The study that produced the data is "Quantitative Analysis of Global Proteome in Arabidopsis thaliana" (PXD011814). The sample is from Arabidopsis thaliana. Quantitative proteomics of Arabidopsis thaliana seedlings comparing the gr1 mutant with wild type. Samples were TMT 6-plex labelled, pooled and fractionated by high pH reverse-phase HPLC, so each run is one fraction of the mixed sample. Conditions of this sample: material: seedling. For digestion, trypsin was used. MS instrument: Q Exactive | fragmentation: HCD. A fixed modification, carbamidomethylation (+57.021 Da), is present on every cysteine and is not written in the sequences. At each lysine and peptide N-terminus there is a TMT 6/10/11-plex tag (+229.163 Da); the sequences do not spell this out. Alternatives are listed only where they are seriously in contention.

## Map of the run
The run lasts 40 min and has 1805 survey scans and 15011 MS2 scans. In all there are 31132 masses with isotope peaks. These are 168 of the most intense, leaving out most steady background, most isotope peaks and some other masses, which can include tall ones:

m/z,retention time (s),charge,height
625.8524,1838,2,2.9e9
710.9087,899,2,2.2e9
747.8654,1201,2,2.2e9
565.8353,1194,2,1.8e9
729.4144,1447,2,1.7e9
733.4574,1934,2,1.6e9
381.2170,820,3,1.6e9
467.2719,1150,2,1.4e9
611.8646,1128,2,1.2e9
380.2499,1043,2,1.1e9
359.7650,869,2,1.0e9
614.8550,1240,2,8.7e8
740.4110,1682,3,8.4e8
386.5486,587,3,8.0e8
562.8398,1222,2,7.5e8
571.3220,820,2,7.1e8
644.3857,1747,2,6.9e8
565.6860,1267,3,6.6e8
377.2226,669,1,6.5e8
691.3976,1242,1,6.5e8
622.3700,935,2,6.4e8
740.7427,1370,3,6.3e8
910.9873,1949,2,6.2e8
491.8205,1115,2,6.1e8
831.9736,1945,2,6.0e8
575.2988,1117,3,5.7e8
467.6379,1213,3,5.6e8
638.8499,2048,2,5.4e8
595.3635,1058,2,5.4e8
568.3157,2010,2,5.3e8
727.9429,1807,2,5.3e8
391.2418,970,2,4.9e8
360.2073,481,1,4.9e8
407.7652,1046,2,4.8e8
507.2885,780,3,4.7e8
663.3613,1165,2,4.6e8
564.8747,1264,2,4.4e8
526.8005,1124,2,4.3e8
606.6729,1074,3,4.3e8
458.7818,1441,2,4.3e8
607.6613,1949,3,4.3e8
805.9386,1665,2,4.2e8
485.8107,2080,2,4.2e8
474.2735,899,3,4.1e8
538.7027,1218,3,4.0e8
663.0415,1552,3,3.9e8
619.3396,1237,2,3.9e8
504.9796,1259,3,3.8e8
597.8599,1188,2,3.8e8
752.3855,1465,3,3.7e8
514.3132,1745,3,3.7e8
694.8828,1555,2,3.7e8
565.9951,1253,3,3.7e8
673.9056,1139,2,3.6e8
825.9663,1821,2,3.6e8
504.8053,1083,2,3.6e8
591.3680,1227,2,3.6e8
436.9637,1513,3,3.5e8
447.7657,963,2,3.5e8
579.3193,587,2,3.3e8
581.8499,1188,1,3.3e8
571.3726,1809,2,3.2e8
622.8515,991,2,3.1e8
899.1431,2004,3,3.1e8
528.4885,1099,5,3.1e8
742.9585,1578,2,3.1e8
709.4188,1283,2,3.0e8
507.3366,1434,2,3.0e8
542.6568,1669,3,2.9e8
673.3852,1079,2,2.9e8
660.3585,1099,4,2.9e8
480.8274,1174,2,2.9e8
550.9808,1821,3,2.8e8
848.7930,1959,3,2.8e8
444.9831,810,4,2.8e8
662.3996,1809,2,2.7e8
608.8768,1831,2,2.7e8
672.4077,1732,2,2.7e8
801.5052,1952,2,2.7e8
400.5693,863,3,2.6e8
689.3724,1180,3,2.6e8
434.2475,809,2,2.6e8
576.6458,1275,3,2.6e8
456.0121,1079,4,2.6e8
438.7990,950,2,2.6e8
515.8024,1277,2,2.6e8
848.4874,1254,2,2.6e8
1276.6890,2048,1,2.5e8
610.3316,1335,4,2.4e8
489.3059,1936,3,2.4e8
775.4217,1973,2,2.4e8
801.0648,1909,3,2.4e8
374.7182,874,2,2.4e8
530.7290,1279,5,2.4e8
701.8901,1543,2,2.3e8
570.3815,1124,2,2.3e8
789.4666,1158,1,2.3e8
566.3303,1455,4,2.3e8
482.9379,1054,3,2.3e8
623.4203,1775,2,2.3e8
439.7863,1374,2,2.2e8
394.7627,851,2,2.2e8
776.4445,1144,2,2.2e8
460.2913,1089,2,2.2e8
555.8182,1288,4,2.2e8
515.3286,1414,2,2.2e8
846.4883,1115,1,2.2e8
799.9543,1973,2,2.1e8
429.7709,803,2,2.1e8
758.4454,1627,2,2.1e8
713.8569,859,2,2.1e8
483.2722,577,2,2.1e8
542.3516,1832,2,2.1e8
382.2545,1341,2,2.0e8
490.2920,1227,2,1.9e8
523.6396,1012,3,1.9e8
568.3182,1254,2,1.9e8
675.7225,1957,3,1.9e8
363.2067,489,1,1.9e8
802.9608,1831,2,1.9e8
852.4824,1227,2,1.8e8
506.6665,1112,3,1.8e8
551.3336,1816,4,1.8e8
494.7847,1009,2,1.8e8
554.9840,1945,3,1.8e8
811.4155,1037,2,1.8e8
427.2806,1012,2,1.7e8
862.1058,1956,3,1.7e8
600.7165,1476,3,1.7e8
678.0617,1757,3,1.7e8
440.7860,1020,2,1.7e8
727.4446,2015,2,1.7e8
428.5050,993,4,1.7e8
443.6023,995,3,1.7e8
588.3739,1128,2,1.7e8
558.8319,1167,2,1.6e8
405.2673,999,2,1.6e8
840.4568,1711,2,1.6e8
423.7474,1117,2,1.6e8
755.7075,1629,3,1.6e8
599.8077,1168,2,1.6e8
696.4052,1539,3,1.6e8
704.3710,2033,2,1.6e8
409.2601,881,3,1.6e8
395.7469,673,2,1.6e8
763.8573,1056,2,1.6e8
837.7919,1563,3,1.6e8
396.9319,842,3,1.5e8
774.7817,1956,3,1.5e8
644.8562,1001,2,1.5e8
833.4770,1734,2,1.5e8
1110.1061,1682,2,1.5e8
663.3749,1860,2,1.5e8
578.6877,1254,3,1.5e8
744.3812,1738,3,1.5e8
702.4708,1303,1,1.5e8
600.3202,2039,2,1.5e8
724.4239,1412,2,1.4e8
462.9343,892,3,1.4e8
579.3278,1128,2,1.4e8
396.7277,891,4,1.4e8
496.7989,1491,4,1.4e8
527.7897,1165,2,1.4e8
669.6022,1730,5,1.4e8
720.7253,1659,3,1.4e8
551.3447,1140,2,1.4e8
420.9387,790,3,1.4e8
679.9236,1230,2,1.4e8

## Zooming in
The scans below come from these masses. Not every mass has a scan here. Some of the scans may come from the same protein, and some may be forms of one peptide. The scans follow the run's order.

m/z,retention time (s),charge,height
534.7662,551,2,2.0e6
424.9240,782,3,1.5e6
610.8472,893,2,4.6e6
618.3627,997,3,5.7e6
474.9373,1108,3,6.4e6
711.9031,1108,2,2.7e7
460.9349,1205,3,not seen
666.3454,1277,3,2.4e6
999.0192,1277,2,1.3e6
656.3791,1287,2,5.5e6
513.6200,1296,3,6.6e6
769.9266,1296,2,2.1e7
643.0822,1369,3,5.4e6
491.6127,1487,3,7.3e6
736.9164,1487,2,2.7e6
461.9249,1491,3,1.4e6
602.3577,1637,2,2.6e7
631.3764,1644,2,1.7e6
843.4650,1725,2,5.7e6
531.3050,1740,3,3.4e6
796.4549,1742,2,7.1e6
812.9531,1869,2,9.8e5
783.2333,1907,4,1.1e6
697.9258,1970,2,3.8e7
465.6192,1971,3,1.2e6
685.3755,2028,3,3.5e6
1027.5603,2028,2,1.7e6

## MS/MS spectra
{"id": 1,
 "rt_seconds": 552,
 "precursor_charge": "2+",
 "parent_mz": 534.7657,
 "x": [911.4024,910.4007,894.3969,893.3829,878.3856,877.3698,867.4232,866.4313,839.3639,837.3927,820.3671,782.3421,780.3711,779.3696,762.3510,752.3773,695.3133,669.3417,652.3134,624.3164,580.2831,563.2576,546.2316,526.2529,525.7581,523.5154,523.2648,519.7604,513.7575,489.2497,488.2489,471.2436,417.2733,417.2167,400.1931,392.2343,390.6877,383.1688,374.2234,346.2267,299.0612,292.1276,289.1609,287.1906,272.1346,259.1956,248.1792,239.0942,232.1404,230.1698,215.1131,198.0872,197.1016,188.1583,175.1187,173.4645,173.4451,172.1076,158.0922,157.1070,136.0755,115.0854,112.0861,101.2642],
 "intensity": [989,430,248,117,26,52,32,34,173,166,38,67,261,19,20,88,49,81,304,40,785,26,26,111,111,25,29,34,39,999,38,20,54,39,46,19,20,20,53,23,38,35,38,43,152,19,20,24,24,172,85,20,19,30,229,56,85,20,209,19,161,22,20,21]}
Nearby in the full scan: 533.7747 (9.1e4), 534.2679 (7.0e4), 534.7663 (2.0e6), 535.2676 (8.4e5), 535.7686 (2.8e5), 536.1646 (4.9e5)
Proposed peptide: GSDYQGGR
P(correct): 0.99
Runners-up: -
Protein: Protein SUPPRESSOR OF QUENCHING 1, chloroplastic (SOQ1, Q8VZ10)
Marked peaks:
mz,ion
112.09,immonium R-NH3
136.08,immonium Y
157.11,y1-H2O
158.09,y1-NH3
175.12,y1
215.11,y2-NH3
230.17,intact tag
232.14,y2
259.20,a1
272.13,y3-NH3
287.19,b1
289.16,y3
292.13,int(YQ)
346.23,a2
374.22,b2
400.19,y4-NH3
417.22,y4
471.24,b3-H2O
489.25,b3
525.76,prec-H2O++
526.25,prec-NH3++
563.26,y5-NH3
580.28,y5
624.32,a4
652.31,b4
695.31,y6
752.38,a5
780.37,b5
782.34,y7
820.37,b6-NH3
837.39,b6

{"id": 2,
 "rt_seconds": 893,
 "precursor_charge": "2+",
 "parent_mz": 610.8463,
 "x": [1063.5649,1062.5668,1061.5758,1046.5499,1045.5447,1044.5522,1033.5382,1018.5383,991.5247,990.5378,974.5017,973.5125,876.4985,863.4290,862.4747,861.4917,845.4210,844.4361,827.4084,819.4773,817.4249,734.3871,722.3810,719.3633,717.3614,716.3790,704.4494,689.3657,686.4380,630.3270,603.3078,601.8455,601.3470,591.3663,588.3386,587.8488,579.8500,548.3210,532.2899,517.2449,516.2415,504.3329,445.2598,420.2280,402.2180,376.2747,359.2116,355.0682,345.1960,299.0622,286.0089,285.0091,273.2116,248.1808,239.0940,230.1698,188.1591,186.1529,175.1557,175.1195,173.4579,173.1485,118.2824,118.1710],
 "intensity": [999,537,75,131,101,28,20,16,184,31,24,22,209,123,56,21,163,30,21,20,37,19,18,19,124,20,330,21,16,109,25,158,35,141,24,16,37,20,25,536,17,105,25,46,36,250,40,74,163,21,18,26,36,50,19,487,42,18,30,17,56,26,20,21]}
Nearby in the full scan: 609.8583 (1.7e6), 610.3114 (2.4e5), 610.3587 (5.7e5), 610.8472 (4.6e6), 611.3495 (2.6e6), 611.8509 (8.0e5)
Proposed peptide: DGDLSQK
P(correct): 0.99
Runners-up: -
Protein: Peptidyl-prolyl cis-trans isomerase FKBP12 (FKBP12, Q8LGG0)
Marked peaks:
mz,ion
230.17,intact tag
345.20,b1
376.27,y1
402.22,b2
504.33,y2
517.24,b3
591.37,y3
601.85,prec-H2O++
630.33,b4
686.44,y4-H2O
689.37,a5
704.45,y4
717.36,b5
817.42,a6
819.48,y5
827.41,b6-H2O
845.42,b6
876.50,y6

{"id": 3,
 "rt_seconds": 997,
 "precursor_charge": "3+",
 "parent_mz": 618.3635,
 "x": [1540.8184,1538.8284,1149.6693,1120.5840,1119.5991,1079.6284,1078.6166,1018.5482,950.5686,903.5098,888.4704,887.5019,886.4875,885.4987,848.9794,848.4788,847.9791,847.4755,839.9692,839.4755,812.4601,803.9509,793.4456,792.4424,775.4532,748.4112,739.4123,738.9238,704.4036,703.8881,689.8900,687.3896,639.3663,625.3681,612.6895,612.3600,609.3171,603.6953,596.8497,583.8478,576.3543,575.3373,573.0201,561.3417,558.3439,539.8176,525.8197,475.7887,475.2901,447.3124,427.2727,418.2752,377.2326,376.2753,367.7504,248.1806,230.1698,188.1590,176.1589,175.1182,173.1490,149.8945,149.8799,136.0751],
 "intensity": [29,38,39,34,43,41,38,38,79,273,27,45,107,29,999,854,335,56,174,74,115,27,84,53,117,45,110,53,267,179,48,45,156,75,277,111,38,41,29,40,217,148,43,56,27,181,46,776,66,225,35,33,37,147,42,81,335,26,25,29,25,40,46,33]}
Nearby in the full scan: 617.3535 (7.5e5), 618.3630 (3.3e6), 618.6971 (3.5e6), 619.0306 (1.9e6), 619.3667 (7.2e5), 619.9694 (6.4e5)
Proposed peptide: FKTDQAQEAK
P(correct): 0.99
Runners-up: -
Protein: Signal recognition particle 9 kDa protein (SRP9, Q9SMU7)
Marked peaks:
mz,ion
230.17,intact tag
367.75,b2++
376.28,y1
418.28,b3++
447.31,y2
475.79,b4++
539.82,b5++
558.34,y3-H2O
575.34,b6++
576.35,y3
612.36,prec-H2O+++
612.69,prec-NH3+++
639.37,b7++
687.39,y4-NH3
703.89,b8++
738.92,y9++
739.41,b9++
775.45,y5
885.50,y6-H2O
886.49,y6-NH3
903.51,y6
950.57,b4
1149.67,b6

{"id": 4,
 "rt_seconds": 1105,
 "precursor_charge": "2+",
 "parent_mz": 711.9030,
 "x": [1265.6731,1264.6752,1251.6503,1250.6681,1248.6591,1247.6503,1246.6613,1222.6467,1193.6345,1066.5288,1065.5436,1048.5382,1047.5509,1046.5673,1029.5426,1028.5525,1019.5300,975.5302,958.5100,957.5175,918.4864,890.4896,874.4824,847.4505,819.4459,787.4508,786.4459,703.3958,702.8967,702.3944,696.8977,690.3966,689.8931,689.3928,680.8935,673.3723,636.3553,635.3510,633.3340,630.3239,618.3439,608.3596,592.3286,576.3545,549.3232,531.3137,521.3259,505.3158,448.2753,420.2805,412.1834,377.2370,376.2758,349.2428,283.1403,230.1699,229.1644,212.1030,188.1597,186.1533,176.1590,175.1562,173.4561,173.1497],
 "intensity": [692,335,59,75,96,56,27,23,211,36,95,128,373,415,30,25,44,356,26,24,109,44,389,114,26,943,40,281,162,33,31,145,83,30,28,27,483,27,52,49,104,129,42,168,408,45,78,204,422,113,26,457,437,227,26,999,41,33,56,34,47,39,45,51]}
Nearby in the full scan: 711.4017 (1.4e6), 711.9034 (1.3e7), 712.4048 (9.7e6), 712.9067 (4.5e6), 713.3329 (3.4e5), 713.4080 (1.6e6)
Proposed peptide: FATSPNAEK
P(correct): 0.99
Runners-up: -
Protein: MATH domain-containing protein (AXX17_At3g30800, A0A178VE46)
Marked peaks:
mz,ion
212.10,int(PN)
230.17,intact tag
283.14,int(PNA)
349.24,a1
376.28,y1
377.24,b1
412.18,int(PNAE)
420.28,a2
448.28,b2
505.32,y2
521.33,a3
531.31,b3-H2O
549.32,b3
576.35,y3
608.36,a4
618.34,b4-H2O
636.36,b4
673.37,y4-NH3
690.40,y4
702.90,prec-H2O++
703.40,prec-NH3++
787.45,y5
847.45,b6
874.48,y6
890.49,a7
918.49,b7
957.52,y7-H2O
958.51,y7-NH3
975.53,y7
1028.55,y8-H2O
1029.54,y8-NH3
1046.57,y8

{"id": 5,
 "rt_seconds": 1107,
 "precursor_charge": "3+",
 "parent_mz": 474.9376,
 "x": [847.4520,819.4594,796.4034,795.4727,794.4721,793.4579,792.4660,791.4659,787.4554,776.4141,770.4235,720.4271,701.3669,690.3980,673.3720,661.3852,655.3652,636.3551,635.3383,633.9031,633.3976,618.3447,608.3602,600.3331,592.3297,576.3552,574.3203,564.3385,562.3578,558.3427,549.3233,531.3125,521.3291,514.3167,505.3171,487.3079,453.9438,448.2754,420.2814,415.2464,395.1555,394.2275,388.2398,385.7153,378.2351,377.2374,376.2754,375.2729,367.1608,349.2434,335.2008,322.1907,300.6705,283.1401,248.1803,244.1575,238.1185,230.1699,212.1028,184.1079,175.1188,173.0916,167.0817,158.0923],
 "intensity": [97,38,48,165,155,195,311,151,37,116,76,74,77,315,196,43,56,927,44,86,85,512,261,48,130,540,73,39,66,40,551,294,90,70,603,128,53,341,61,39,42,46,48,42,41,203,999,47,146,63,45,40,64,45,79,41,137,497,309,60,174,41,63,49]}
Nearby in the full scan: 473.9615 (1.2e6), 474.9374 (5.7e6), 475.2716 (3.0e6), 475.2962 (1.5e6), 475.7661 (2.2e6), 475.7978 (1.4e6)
Same neutral mass as scan 4, in a different charge state and at about the same time. Shared peaks include scan 4's b3, b4, b6, y1, y2, y3, y4 and y5.
Proposed peptide: FATSPNAEK
P(correct): 0.99
Runners-up: -
Protein: MATH domain-containing protein (AXX17_At3g30800, A0A178VE46)
Marked peaks:
mz,ion
173.09,int(AT)
184.11,int(PN-CO)
212.10,int(PN)
230.17,intact tag
244.16,y2-H2O++
283.14,int(PNA)
349.24,a1
376.28,y1
377.24,b1
385.72,y5-NH3++
394.23,y5++
420.28,a2
448.28,b2
487.31,y2-H2O
505.32,y2
521.33,a3
531.31,b3-H2O
549.32,b3
558.34,y3-H2O
576.36,y3
608.36,a4
618.34,b4-H2O
636.36,b4
673.37,y4-NH3
690.40,y4
770.42,y5-NH3
787.46,y5
819.46,a6
847.45,b6

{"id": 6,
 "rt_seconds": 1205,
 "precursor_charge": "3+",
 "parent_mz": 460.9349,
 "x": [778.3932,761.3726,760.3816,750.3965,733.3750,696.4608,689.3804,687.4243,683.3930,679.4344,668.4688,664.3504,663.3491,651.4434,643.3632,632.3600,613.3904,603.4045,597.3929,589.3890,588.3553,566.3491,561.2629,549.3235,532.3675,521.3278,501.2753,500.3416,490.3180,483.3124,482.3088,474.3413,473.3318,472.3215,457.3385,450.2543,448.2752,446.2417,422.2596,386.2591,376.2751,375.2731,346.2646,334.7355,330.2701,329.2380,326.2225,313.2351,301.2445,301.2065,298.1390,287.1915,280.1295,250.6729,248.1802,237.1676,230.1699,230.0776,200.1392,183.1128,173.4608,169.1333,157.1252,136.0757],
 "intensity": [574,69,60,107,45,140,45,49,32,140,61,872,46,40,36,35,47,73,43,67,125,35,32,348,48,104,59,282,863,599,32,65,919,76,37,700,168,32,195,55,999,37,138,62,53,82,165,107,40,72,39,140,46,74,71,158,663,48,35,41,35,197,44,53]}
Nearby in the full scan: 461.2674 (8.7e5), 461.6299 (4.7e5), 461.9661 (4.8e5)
Proposed peptide: GYVDNLNK
P(correct): 0.99
Runners-up: -
Protein: Superoxide dismutase [Fe] 3, chloroplastic (FSD3, Q9FMX0)
Marked peaks:
mz,ion
136.08,immonium Y
230.08,int(DN)
230.17,intact tag
287.19,b1
376.28,y1
422.26,a2
450.25,b2
490.32,y2
521.33,a3
549.32,b3
603.40,y3
664.35,b4
750.40,a5
760.38,b5-H2O
761.37,b5-NH3
778.39,b5

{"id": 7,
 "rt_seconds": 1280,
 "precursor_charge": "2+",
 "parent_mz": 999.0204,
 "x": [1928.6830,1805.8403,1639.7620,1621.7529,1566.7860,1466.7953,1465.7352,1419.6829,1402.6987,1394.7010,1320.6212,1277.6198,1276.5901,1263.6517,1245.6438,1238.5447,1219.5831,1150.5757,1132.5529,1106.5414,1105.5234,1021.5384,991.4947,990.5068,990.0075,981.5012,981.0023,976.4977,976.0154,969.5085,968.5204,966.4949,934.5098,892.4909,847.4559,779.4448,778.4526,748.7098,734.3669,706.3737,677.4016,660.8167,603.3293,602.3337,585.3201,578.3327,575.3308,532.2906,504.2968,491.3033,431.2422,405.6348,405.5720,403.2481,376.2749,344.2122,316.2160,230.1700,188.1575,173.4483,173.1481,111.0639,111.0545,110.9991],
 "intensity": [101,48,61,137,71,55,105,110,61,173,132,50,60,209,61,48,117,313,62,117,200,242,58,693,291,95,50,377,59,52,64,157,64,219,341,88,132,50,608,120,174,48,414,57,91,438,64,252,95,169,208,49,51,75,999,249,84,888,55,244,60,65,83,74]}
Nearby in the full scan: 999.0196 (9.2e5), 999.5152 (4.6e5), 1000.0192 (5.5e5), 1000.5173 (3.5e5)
Proposed peptide: NSTAMLEENTVSDK
P(correct): 0.99
Runners-up: -
Protein: Protein SUPPRESSOR OF QUENCHING 1, chloroplastic (SOQ1, Q8VZ10)
Marked peaks:
mz,ion
230.17,intact tag
316.22,a1
344.21,b1
376.27,y1
403.25,a2
431.24,b2
491.30,y2
504.30,a3
532.29,b3
575.33,a4
578.33,y3
585.32,b4-H2O
603.33,b4
677.40,y4
706.37,a5
734.37,b5
778.45,y5
847.46,b6
892.49,y6
976.50,b7
990.01,prec-H2O++
990.51,prec-NH3++
1021.54,y7
1105.52,b8
1132.55,y8-H2O
1150.58,y8
1219.58,b9
1245.64,y9-H2O
1263.65,y9
1320.62,b10
1394.70,y10
1419.68,b11
1465.74,y11
1566.79,y12
1621.75,b13

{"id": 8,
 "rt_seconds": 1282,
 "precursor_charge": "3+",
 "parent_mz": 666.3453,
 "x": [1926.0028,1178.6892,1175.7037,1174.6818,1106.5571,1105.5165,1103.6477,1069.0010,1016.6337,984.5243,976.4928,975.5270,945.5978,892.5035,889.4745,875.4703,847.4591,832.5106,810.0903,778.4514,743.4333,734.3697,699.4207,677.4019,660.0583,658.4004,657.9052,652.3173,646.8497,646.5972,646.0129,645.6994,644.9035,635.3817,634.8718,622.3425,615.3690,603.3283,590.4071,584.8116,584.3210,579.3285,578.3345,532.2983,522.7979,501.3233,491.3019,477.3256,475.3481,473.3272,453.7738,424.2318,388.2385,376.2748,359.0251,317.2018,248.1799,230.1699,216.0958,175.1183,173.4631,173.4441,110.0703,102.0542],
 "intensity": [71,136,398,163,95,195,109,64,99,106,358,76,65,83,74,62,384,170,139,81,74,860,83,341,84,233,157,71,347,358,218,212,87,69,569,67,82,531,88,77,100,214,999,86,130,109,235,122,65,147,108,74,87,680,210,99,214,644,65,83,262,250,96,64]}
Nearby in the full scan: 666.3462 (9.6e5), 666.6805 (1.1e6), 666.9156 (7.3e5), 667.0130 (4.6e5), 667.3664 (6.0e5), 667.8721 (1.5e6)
Same neutral mass as scan 7, in a different charge state and at about the same time. Recurring here: scan 7's b5, b6, b7, y1, y2, y3, y4 and y5.
Proposed peptide: NSTAMLEENTVSDK
P(correct): 0.98
Runners-up: -
Protein: Protein SUPPRESSOR OF QUENCHING 1, chloroplastic (SOQ1, Q8VZ10)
Marked peaks:
mz,ion
102.05,immonium E
230.17,intact tag
376.27,y1
491.30,y2
532.30,b3
578.33,y3
603.33,b4
677.40,y4
734.37,b5
778.45,y5
847.46,b6
875.47,y6-NH3
976.49,b7

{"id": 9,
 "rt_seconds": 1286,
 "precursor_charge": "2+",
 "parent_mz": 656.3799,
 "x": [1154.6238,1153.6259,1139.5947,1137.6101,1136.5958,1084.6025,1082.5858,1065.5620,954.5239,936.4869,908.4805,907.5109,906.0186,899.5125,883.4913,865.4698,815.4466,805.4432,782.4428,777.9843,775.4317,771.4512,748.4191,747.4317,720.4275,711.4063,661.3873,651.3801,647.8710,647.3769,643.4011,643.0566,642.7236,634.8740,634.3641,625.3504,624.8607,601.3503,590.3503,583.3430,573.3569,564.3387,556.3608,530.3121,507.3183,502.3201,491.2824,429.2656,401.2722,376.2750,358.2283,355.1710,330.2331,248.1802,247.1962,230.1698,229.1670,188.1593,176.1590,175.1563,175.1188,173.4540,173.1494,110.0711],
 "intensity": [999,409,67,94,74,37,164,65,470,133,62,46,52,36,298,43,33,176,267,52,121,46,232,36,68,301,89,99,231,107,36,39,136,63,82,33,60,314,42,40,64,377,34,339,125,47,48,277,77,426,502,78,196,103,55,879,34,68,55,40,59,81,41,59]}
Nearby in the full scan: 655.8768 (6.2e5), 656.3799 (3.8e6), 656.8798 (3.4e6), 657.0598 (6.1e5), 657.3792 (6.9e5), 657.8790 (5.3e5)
Proposed peptide: QATAFGMK
P(correct): 0.99
Runners-up: -
Protein: Dihydrodipicolinate reductase-like protein CRR1, chloroplastic (DAPB3, Q9FJ82)
Marked peaks:
mz,ion
230.17,intact tag
330.23,a1
358.23,b1
376.28,y1
401.27,a2
429.27,b2
502.32,a3
507.32,y2
530.31,b3
564.34,y3
573.36,a4
583.34,b4-H2O
601.35,b4
647.38,prec-H2O++
647.87,prec-NH3++
711.41,y4
720.43,a5
748.42,b5
782.44,y5
805.44,b6
883.49,y6
908.48,a7
936.49,b7
954.52,y7

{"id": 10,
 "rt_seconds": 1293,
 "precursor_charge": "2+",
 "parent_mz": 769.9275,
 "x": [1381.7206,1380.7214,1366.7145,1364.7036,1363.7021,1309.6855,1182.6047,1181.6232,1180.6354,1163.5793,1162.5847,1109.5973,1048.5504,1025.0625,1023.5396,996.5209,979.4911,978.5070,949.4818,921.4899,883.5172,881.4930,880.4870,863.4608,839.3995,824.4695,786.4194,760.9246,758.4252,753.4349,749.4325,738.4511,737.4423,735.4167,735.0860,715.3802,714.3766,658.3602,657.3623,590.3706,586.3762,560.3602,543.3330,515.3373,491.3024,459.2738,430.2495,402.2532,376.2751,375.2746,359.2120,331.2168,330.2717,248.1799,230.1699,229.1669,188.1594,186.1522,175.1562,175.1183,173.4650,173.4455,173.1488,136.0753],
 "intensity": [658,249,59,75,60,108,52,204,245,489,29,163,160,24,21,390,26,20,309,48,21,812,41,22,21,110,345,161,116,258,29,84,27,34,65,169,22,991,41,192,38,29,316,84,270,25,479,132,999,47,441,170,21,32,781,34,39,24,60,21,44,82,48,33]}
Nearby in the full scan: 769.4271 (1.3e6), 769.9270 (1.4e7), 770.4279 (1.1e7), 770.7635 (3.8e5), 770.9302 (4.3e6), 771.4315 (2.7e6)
Proposed peptide: EAIDGAYVDK
P(correct): 0.99
Runners-up: -
Protein: Small ribosomal subunit protein uS17z (RPS11A, P16181)
Marked peaks:
mz,ion
136.08,immonium Y
230.17,intact tag
331.22,a1
359.21,b1
376.28,y1
402.25,a2
430.25,b2
491.30,y2
515.34,a3
543.33,b3
590.37,y3
658.36,b4
715.38,b5
735.42,y4-H2O
753.43,y4
758.43,a6
760.92,prec-H2O++
786.42,b6
824.47,y5
881.49,y6
921.49,a7
949.48,b7
978.51,y7-H2O
979.49,y7-NH3
996.52,y7
1048.55,b8
1109.60,y8
1163.58,b9
1180.64,y9

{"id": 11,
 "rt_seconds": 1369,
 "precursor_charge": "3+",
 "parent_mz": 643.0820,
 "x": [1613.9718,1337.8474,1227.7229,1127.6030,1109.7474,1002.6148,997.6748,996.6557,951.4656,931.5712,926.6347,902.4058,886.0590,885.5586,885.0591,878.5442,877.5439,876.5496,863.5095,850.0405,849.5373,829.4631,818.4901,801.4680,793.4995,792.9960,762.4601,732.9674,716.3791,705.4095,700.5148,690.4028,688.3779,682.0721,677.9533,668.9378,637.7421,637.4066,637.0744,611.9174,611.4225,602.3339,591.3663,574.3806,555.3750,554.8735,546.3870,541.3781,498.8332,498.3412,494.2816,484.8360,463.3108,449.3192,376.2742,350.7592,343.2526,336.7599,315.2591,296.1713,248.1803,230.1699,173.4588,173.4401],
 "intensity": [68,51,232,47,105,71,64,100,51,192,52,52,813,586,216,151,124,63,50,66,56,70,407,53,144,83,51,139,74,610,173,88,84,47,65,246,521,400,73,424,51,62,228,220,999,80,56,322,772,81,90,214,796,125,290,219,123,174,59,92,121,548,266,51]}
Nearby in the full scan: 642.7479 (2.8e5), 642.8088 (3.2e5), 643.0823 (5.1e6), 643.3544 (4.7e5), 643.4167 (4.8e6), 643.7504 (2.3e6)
Proposed peptide: IKPQALLNQSK
P(correct): 0.99
Runners-up: -
Protein: Peptidyl-prolyl cis-trans isomerase CYP21-4 (CYP21-4, Q9C835)
Marked peaks:
mz,ion
230.17,intact tag
315.26,a1
343.25,b1
350.76,b2++
376.27,y1
463.31,y2
498.83,b5++
555.38,b6++
591.37,y3
611.92,b7++
637.07,prec-H2O+++
637.41,prec-NH3+++
637.74,prec-NH3+++ isotope
668.94,b8++
688.38,y4-NH3
700.51,b2
705.41,y4
732.97,b9++
793.00,y10++
793.50,y10++ isotope
801.47,y5-NH3
818.49,y5
931.57,y6
996.66,b5
1002.61,y7
1109.75,b6
1227.72,y9

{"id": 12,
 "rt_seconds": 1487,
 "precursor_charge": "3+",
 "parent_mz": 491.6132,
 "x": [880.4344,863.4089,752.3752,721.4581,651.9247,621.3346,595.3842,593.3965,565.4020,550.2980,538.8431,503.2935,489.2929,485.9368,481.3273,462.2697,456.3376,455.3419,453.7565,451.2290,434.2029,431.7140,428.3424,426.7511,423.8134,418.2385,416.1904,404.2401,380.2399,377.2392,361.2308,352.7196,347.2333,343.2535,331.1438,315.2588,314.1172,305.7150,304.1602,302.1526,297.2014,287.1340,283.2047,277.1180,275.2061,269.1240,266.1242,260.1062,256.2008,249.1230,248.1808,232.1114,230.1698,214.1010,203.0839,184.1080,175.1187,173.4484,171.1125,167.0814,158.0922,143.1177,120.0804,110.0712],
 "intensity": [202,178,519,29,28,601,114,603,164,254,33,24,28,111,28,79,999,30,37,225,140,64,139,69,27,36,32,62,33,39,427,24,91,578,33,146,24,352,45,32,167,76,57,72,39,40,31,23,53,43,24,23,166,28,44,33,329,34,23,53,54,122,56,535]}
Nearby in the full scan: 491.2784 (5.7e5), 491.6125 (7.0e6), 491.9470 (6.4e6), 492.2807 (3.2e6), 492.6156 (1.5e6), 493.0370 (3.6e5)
Proposed peptide: LIHQMAVFER
P(correct): 0.99
Runners-up: -
Protein: GCN5-related N-acetyltransferase 8 (GNAT8, Q9ZV06) (or a close relative)
Marked peaks:
mz,ion
110.07,immonium H
120.08,immonium F
143.12,int(AV-CO)
158.09,y1-NH3
171.11,int(AV)
175.12,y1
203.08,int(MA)
230.17,intact tag
232.11,int(QM-CO)
249.12,int(FE-CO)
260.11,int(QM)
266.12,int(HQ)
277.12,int(FE)
287.13,y2-NH3
297.20,b3++
302.15,int(MAV)
304.16,y2
315.26,a1
331.14,int(QMA)
343.25,b1
352.72,b4-NH3++
361.23,b4++
418.24,b5-NH3++
426.75,b5++
428.34,a2
431.71,y7-H2O++
434.20,y3-NH3
451.23,y3
453.76,b6-NH3++
456.34,b2
462.27,b6++
485.94,prec-NH3+++
503.29,b7-NH3++
550.30,y4
565.40,a3
593.40,b3
621.33,y5
721.46,b4
752.38,y6
863.41,y7-NH3
880.43,y7

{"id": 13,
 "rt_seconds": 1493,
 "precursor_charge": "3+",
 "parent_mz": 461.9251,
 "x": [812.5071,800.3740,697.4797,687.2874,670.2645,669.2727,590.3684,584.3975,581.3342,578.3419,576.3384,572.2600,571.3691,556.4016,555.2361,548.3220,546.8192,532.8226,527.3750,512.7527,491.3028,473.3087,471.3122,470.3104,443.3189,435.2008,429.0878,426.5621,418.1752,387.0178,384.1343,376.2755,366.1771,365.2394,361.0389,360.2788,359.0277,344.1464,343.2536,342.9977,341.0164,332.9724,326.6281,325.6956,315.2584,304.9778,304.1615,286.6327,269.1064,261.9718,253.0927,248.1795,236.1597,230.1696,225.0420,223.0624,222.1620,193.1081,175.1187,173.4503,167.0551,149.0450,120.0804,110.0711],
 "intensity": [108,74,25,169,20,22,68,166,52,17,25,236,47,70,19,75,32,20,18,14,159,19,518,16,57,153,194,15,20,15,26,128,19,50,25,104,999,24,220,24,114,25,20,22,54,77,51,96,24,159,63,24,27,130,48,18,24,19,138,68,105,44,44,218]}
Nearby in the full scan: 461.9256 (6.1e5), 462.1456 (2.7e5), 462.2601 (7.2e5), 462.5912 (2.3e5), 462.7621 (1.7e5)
Proposed peptide: LQILDHMER
P(correct): 0.99
Runners-up: -
Protein: Polyribonucleotide nucleotidyltransferase 2, mitochondrial (PNP2, Q9S7G6)
Marked peaks:
mz,ion
110.07,immonium H
175.12,y1
230.17,intact tag
253.09,int(DH)
269.11,int(HM)
286.63,y4++
304.16,y2
315.26,a1
343.25,b1
344.15,y5++
366.18,int(LDH)
384.13,int(DHM)
418.18,y3-NH3
435.20,y3
443.32,a2
471.31,b2
555.24,y4-NH3
556.40,a3
572.26,y4
584.40,b3
669.27,y5-H2O
670.26,y5-NH3
687.29,y5
697.48,b4
800.37,y6
812.51,b5

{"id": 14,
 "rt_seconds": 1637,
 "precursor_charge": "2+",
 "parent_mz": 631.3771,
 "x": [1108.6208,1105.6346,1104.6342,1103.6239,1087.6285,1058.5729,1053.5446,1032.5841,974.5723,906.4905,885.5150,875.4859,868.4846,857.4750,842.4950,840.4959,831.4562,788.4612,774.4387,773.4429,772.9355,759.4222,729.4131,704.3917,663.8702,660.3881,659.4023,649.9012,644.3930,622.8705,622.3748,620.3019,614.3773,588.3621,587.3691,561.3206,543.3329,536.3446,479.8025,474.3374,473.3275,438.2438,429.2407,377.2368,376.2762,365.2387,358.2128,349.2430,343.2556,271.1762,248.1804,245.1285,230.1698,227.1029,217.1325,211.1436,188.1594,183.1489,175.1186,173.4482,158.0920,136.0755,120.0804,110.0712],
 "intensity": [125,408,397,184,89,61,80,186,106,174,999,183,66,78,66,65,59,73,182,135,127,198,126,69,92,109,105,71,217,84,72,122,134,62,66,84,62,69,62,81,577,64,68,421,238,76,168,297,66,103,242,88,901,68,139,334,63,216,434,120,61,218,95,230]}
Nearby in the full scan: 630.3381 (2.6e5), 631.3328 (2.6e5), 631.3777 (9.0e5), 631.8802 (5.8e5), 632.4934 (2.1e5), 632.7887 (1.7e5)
Proposed peptide: FPSVNTVLR
P(correct): 0.99
Runners-up: -
Protein: Extradiol ring-cleavage dioxygenase (LIGB, Q949R4)
Marked peaks:
mz,ion
120.08,immonium F
158.09,y1-NH3
175.12,y1
230.17,intact tag
271.18,y2-NH3
349.24,a1
377.24,b1
561.32,b3
622.37,prec-H2O++
622.87,prec-NH3++
660.39,b4
774.44,b5
788.46,y7
857.48,b6-H2O
868.48,y8-NH3
875.49,b6
885.52,y8
1087.63,b8

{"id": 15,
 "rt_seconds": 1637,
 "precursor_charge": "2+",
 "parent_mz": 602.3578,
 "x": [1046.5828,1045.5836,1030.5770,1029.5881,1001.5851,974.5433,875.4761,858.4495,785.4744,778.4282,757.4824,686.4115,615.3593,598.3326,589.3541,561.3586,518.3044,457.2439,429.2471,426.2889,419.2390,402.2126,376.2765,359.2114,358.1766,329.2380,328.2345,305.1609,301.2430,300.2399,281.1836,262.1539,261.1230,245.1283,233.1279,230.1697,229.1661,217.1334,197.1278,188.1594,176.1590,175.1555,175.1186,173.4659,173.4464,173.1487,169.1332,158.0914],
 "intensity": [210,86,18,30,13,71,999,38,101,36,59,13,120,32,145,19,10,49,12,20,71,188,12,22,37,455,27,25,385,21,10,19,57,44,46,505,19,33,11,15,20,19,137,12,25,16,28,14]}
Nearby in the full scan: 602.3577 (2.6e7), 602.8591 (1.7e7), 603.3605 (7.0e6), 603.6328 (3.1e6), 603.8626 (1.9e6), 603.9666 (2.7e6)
Proposed peptide: VPYPVPFR
P(correct): 0.99
Runners-up: -
Protein: Probable plastid-lipid-associated protein 12, chloroplastic (PAP12, Q8LAP6)
Marked peaks:
mz,ion
158.09,y1-NH3
169.13,int(PV-CO)
175.12,y1
197.13,int(PV)
217.13,int(PF-CO)
230.17,intact tag
233.13,int(PY-CO)
245.13,int(PF)
261.12,int(PY)
301.24,a1
305.16,y2-NH3
329.24,b1
358.18,int(PYP)
402.21,y3-NH3
419.24,y3
426.29,b2
457.24,int(PYPV)
518.30,y4
561.36,a3
589.35,b3
598.33,y5-NH3
615.36,y5
686.41,b4
757.48,a5
778.43,y6
785.47,b5
858.45,y7-NH3
875.48,y7
1029.59,b7

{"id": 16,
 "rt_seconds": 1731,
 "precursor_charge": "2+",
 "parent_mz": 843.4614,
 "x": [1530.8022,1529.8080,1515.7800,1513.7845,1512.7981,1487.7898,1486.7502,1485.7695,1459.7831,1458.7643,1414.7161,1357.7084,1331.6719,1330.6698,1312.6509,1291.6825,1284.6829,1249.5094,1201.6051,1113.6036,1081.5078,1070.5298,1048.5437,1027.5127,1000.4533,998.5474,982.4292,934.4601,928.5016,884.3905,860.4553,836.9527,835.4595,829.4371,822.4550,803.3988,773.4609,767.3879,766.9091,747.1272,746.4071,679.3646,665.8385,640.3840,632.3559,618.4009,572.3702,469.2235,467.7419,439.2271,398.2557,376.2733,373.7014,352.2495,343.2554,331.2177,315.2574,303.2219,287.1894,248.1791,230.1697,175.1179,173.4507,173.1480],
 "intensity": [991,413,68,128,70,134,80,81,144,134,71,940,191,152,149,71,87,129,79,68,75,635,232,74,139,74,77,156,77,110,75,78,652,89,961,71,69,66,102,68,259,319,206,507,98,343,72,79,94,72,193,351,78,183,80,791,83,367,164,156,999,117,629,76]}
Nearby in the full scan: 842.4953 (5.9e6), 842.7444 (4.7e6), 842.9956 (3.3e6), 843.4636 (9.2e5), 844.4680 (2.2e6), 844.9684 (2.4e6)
Proposed peptide: no confident match

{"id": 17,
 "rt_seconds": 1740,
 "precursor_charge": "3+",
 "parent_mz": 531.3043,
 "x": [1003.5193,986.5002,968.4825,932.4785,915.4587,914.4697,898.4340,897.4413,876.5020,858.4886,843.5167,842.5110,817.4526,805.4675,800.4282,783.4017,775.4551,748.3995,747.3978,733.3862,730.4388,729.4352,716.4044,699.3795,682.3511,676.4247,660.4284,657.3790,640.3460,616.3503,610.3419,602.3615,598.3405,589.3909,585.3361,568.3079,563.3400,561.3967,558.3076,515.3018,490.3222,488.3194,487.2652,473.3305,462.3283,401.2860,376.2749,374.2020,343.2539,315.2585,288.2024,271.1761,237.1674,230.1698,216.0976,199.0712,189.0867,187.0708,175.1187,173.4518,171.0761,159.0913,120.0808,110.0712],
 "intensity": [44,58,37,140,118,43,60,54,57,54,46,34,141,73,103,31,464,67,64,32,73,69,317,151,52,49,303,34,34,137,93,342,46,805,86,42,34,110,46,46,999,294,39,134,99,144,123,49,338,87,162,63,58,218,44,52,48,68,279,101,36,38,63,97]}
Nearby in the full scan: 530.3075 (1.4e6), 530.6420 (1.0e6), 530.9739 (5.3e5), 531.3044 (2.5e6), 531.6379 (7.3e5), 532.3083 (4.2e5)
Proposed peptide: LFVADTNNSLIR
P(correct): 0.99
Runners-up: -
Protein: Protein SUPPRESSOR OF QUENCHING 1, chloroplastic (SOQ1, Q8VZ10)
Marked peaks:
mz,ion
120.08,immonium F
175.12,y1
187.07,int(AD)
216.10,int(TN)
230.17,intact tag
271.18,y2-NH3
288.20,y2
315.26,a1
343.25,b1
401.29,y3
462.33,a2
488.32,y4
490.32,b2
561.40,a3
585.34,y5-NH3
589.39,b3
602.36,y5
660.43,b4
699.38,y6-NH3
716.40,y6
775.46,b5
800.43,y7-NH3
817.45,y7
858.49,b6-H2O
876.50,b6
914.47,y8-H2O
915.46,y8-NH3
932.48,y8
1003.52,y9

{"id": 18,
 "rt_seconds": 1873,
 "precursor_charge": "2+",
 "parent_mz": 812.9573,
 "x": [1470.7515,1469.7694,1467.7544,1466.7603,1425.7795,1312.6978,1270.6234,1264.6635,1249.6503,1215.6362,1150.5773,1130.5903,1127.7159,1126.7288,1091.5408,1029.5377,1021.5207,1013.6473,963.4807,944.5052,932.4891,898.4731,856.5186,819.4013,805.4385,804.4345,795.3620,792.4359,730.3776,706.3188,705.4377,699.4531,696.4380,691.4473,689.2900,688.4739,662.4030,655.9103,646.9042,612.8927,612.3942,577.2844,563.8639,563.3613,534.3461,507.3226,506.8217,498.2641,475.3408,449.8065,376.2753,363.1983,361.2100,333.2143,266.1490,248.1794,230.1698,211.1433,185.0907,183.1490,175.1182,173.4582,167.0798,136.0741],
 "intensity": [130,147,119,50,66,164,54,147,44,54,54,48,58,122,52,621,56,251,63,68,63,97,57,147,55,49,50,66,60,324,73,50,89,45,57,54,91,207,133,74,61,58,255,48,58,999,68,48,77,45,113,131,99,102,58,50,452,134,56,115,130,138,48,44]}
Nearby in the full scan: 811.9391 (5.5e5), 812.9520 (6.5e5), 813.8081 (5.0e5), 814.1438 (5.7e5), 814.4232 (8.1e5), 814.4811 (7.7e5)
Proposed peptide: SMEMSLLEVK
P(correct): 0.90
Runners-up: -
Protein: SCY1-like protein 2 A (SCYL2A, F4I313) (or a close relative)
Marked peaks:
mz,ion
230.17,intact tag
376.28,y1
475.34,y2
577.28,b3
699.45,y4-H2O
795.36,b5
804.43,prec-NH3++
1021.52,b7
1150.58,b8
1249.65,b9
Another precursor seems to contribute: TKPLDIPSVPILPMDTSR (3+, m/z 813.47): y1 175.12, y3 363.20, b2 688.47, y6 706.32, y7 819.40, y8 932.49, y9 1029.54, b6 1126.73, y11 1215.64, y12 1312.70, y13 1425.78

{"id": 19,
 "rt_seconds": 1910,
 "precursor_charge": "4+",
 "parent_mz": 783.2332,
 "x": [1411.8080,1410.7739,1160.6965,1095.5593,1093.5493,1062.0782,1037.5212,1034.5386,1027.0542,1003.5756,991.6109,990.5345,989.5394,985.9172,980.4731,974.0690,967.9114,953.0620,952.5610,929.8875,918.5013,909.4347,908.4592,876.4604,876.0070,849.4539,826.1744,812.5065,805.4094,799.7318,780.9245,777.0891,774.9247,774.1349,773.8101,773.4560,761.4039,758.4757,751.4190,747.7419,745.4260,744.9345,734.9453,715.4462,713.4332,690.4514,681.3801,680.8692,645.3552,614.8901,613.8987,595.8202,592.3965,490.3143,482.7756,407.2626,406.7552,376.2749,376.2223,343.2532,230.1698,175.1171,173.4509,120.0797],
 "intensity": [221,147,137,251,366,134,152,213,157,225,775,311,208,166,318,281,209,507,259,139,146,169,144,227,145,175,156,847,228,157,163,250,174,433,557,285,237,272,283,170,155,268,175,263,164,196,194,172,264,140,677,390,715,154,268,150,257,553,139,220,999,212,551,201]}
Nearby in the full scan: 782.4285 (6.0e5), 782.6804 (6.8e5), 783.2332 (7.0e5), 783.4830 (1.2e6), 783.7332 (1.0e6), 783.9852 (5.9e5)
Proposed peptide: LLEAGIKPVYVFDGKPPELK
P(correct): 0.90
Runners-up: -
Protein: Flap endonuclease 1 (FEN1, O65251)
Marked peaks:
mz,ion
120.08,immonium F
230.17,intact tag
343.25,b1
376.27,y1
406.76,y5++
592.40,b7++
613.90,y7++
690.45,b9++
713.43,b5
715.45,y4
744.93,y9++
812.51,y5
876.01,y11++
929.89,y19+++
952.56,b13++
953.06,b13++ isotope
974.07,y13++

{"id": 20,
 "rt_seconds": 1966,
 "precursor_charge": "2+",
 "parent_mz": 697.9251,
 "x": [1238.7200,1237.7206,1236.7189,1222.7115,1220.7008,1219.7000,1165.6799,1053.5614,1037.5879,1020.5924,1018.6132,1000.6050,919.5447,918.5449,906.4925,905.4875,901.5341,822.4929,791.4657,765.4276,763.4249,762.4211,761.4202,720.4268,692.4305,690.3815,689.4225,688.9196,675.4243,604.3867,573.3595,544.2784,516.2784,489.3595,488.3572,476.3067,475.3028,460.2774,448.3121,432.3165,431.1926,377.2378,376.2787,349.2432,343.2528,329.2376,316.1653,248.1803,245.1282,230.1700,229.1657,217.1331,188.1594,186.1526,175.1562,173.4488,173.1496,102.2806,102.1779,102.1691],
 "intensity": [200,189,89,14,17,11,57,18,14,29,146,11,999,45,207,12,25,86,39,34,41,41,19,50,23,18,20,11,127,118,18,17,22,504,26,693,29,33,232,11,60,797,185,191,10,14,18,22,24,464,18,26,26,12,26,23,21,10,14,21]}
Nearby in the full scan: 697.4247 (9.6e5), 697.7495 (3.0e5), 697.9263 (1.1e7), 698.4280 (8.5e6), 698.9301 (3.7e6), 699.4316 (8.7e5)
Proposed peptide: FVPFADLK
P(correct): 0.99
Runners-up: -
Protein: MATH domain-containing protein (AXX17_At3g30800, A0A178VE46)
Marked peaks:
mz,ion
217.13,int(PF-CO)
230.17,intact tag
245.13,int(PF)
316.17,int(PFA)
349.24,a1
376.28,y1
377.24,b1
431.19,int(PFAD)
448.31,a2
460.28,y6++
476.31,b2
489.36,y2
544.28,int(PFADL)
573.36,b3
604.39,y3
675.42,y4
688.92,prec-H2O++
692.43,a4
720.43,b4
791.47,b5
822.49,y5
901.53,y6-H2O
906.49,b6
919.54,y6
1000.61,y7-H2O
1018.61,y7

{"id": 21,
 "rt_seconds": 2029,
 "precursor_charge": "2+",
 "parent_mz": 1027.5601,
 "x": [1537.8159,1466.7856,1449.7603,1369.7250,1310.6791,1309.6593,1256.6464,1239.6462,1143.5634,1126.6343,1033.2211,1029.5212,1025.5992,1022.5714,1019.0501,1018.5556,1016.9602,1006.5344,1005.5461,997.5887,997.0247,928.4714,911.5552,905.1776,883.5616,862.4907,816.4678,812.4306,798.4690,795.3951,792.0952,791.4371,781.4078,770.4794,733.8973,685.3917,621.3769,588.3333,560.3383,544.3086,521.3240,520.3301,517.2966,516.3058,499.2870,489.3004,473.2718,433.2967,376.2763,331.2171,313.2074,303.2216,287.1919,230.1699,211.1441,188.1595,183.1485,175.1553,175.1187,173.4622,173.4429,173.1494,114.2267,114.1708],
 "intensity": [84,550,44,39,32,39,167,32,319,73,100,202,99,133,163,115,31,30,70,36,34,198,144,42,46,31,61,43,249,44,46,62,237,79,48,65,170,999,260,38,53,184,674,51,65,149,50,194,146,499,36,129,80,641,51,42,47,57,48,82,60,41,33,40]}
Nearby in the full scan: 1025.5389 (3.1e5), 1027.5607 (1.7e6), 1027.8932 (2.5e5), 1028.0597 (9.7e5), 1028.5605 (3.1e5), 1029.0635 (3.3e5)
Proposed peptide: TWAPLLNTFCTSGK
P(correct): 0.99
Runners-up: -
Protein: Gb|AAD26879.1 (Q9FG63)
Marked peaks:
mz,ion
183.15,int(PL-CO)
211.14,int(PL)
230.17,intact tag
303.22,a1
331.22,b1
376.28,y1
433.30,y2
489.30,a2
499.29,b2-H2O
517.30,b2
520.33,y3
560.34,a3
588.33,b3
621.38,y4
685.39,b4
733.90,y11++
770.48,a5
781.41,y5
798.47,b5
883.56,a6
911.56,b6
928.47,y6
1018.56,prec-H2O++
1019.05,prec-NH3++
1025.60,b7
1029.52,y7
1126.63,b8
1143.56,y8
1256.65,y9
1369.73,y10
1449.76,y11-NH3
1466.79,y11
1537.82,y12

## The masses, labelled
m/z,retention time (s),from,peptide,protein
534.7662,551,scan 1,GSDYQGGR,SOQ1
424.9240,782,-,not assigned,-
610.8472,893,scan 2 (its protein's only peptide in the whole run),DGDLSQK,FKBP12 (rests on one peptide)
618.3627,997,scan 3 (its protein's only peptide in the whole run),FKTDQAQEAK,SRP9 (rests on one peptide)
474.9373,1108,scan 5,FATSPNAEK,MATH domain-containing protein (A0A178VE46)
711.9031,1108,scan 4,FATSPNAEK,MATH domain-containing protein (A0A178VE46)
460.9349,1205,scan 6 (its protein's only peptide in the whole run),GYVDNLNK,FSD3 (rests on one peptide)
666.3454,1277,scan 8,NSTAMLEENTVSDK,SOQ1
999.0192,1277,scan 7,NSTAMLEENTVSDK,SOQ1
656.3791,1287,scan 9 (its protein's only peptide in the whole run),QATAFGMK,DAPB3 (rests on one peptide)
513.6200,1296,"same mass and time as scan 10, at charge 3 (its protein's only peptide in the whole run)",EAIDGAYVDK,RPS11A (rests on one peptide)
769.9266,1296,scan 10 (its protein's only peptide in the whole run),EAIDGAYVDK,RPS11A (rests on one peptide)
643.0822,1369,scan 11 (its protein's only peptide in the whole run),IKPQALLNQSK,CYP21-4 (rests on one peptide)
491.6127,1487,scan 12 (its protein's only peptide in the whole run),LIHQMAVFER,GNAT8 (or a close relative) (rests on one peptide)
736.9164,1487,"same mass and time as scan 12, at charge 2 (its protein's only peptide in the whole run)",LIHQMAVFER,GNAT8 (or a close relative) (rests on one peptide)
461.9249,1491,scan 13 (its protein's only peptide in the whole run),LQILDHMER,PNP2 (rests on one peptide)
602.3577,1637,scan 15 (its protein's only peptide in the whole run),VPYPVPFR,PAP12 (rests on one peptide)
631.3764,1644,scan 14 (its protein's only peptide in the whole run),FPSVNTVLR,LIGB (rests on one peptide)
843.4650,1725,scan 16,not assigned,-
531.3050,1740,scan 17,LFVADTNNSLIR,SOQ1
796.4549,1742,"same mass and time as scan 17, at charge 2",LFVADTNNSLIR,SOQ1
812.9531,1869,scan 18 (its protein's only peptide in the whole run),SMEMSLLEVK,SCYL2A (or a close relative) (rests on one peptide)
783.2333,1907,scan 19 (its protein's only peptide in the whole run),LLEAGIKPVYVFDGKPPELK,FEN1 (rests on one peptide)
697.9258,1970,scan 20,FVPFADLK,MATH domain-containing protein (A0A178VE46)
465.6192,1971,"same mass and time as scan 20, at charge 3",FVPFADLK,MATH domain-containing protein (A0A178VE46)
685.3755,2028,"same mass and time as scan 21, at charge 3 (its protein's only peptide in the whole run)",TWAPLLNTFCTSGK,Gb|AAD26879.1 (Q9FG63) (rests on one peptide)
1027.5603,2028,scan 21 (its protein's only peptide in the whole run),TWAPLLNTFCTSGK,Gb|AAD26879.1 (Q9FG63) (rests on one peptide)

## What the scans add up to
- Scans 1, 7, 8 and 17: 3 peptides of Protein SUPPRESSOR OF QUENCHING 1, chloroplastic (SOQ1, Q8VZ10). These scans cover residues 299-312, 667-674 and 871-882 of its 1055 residues.
- Scans 4, 5 and 20: 2 peptides of MATH domain-containing protein (AXX17_At3g30800, A0A178VE46). These scans cover residues 93-101 and 334-341 of its 370 residues.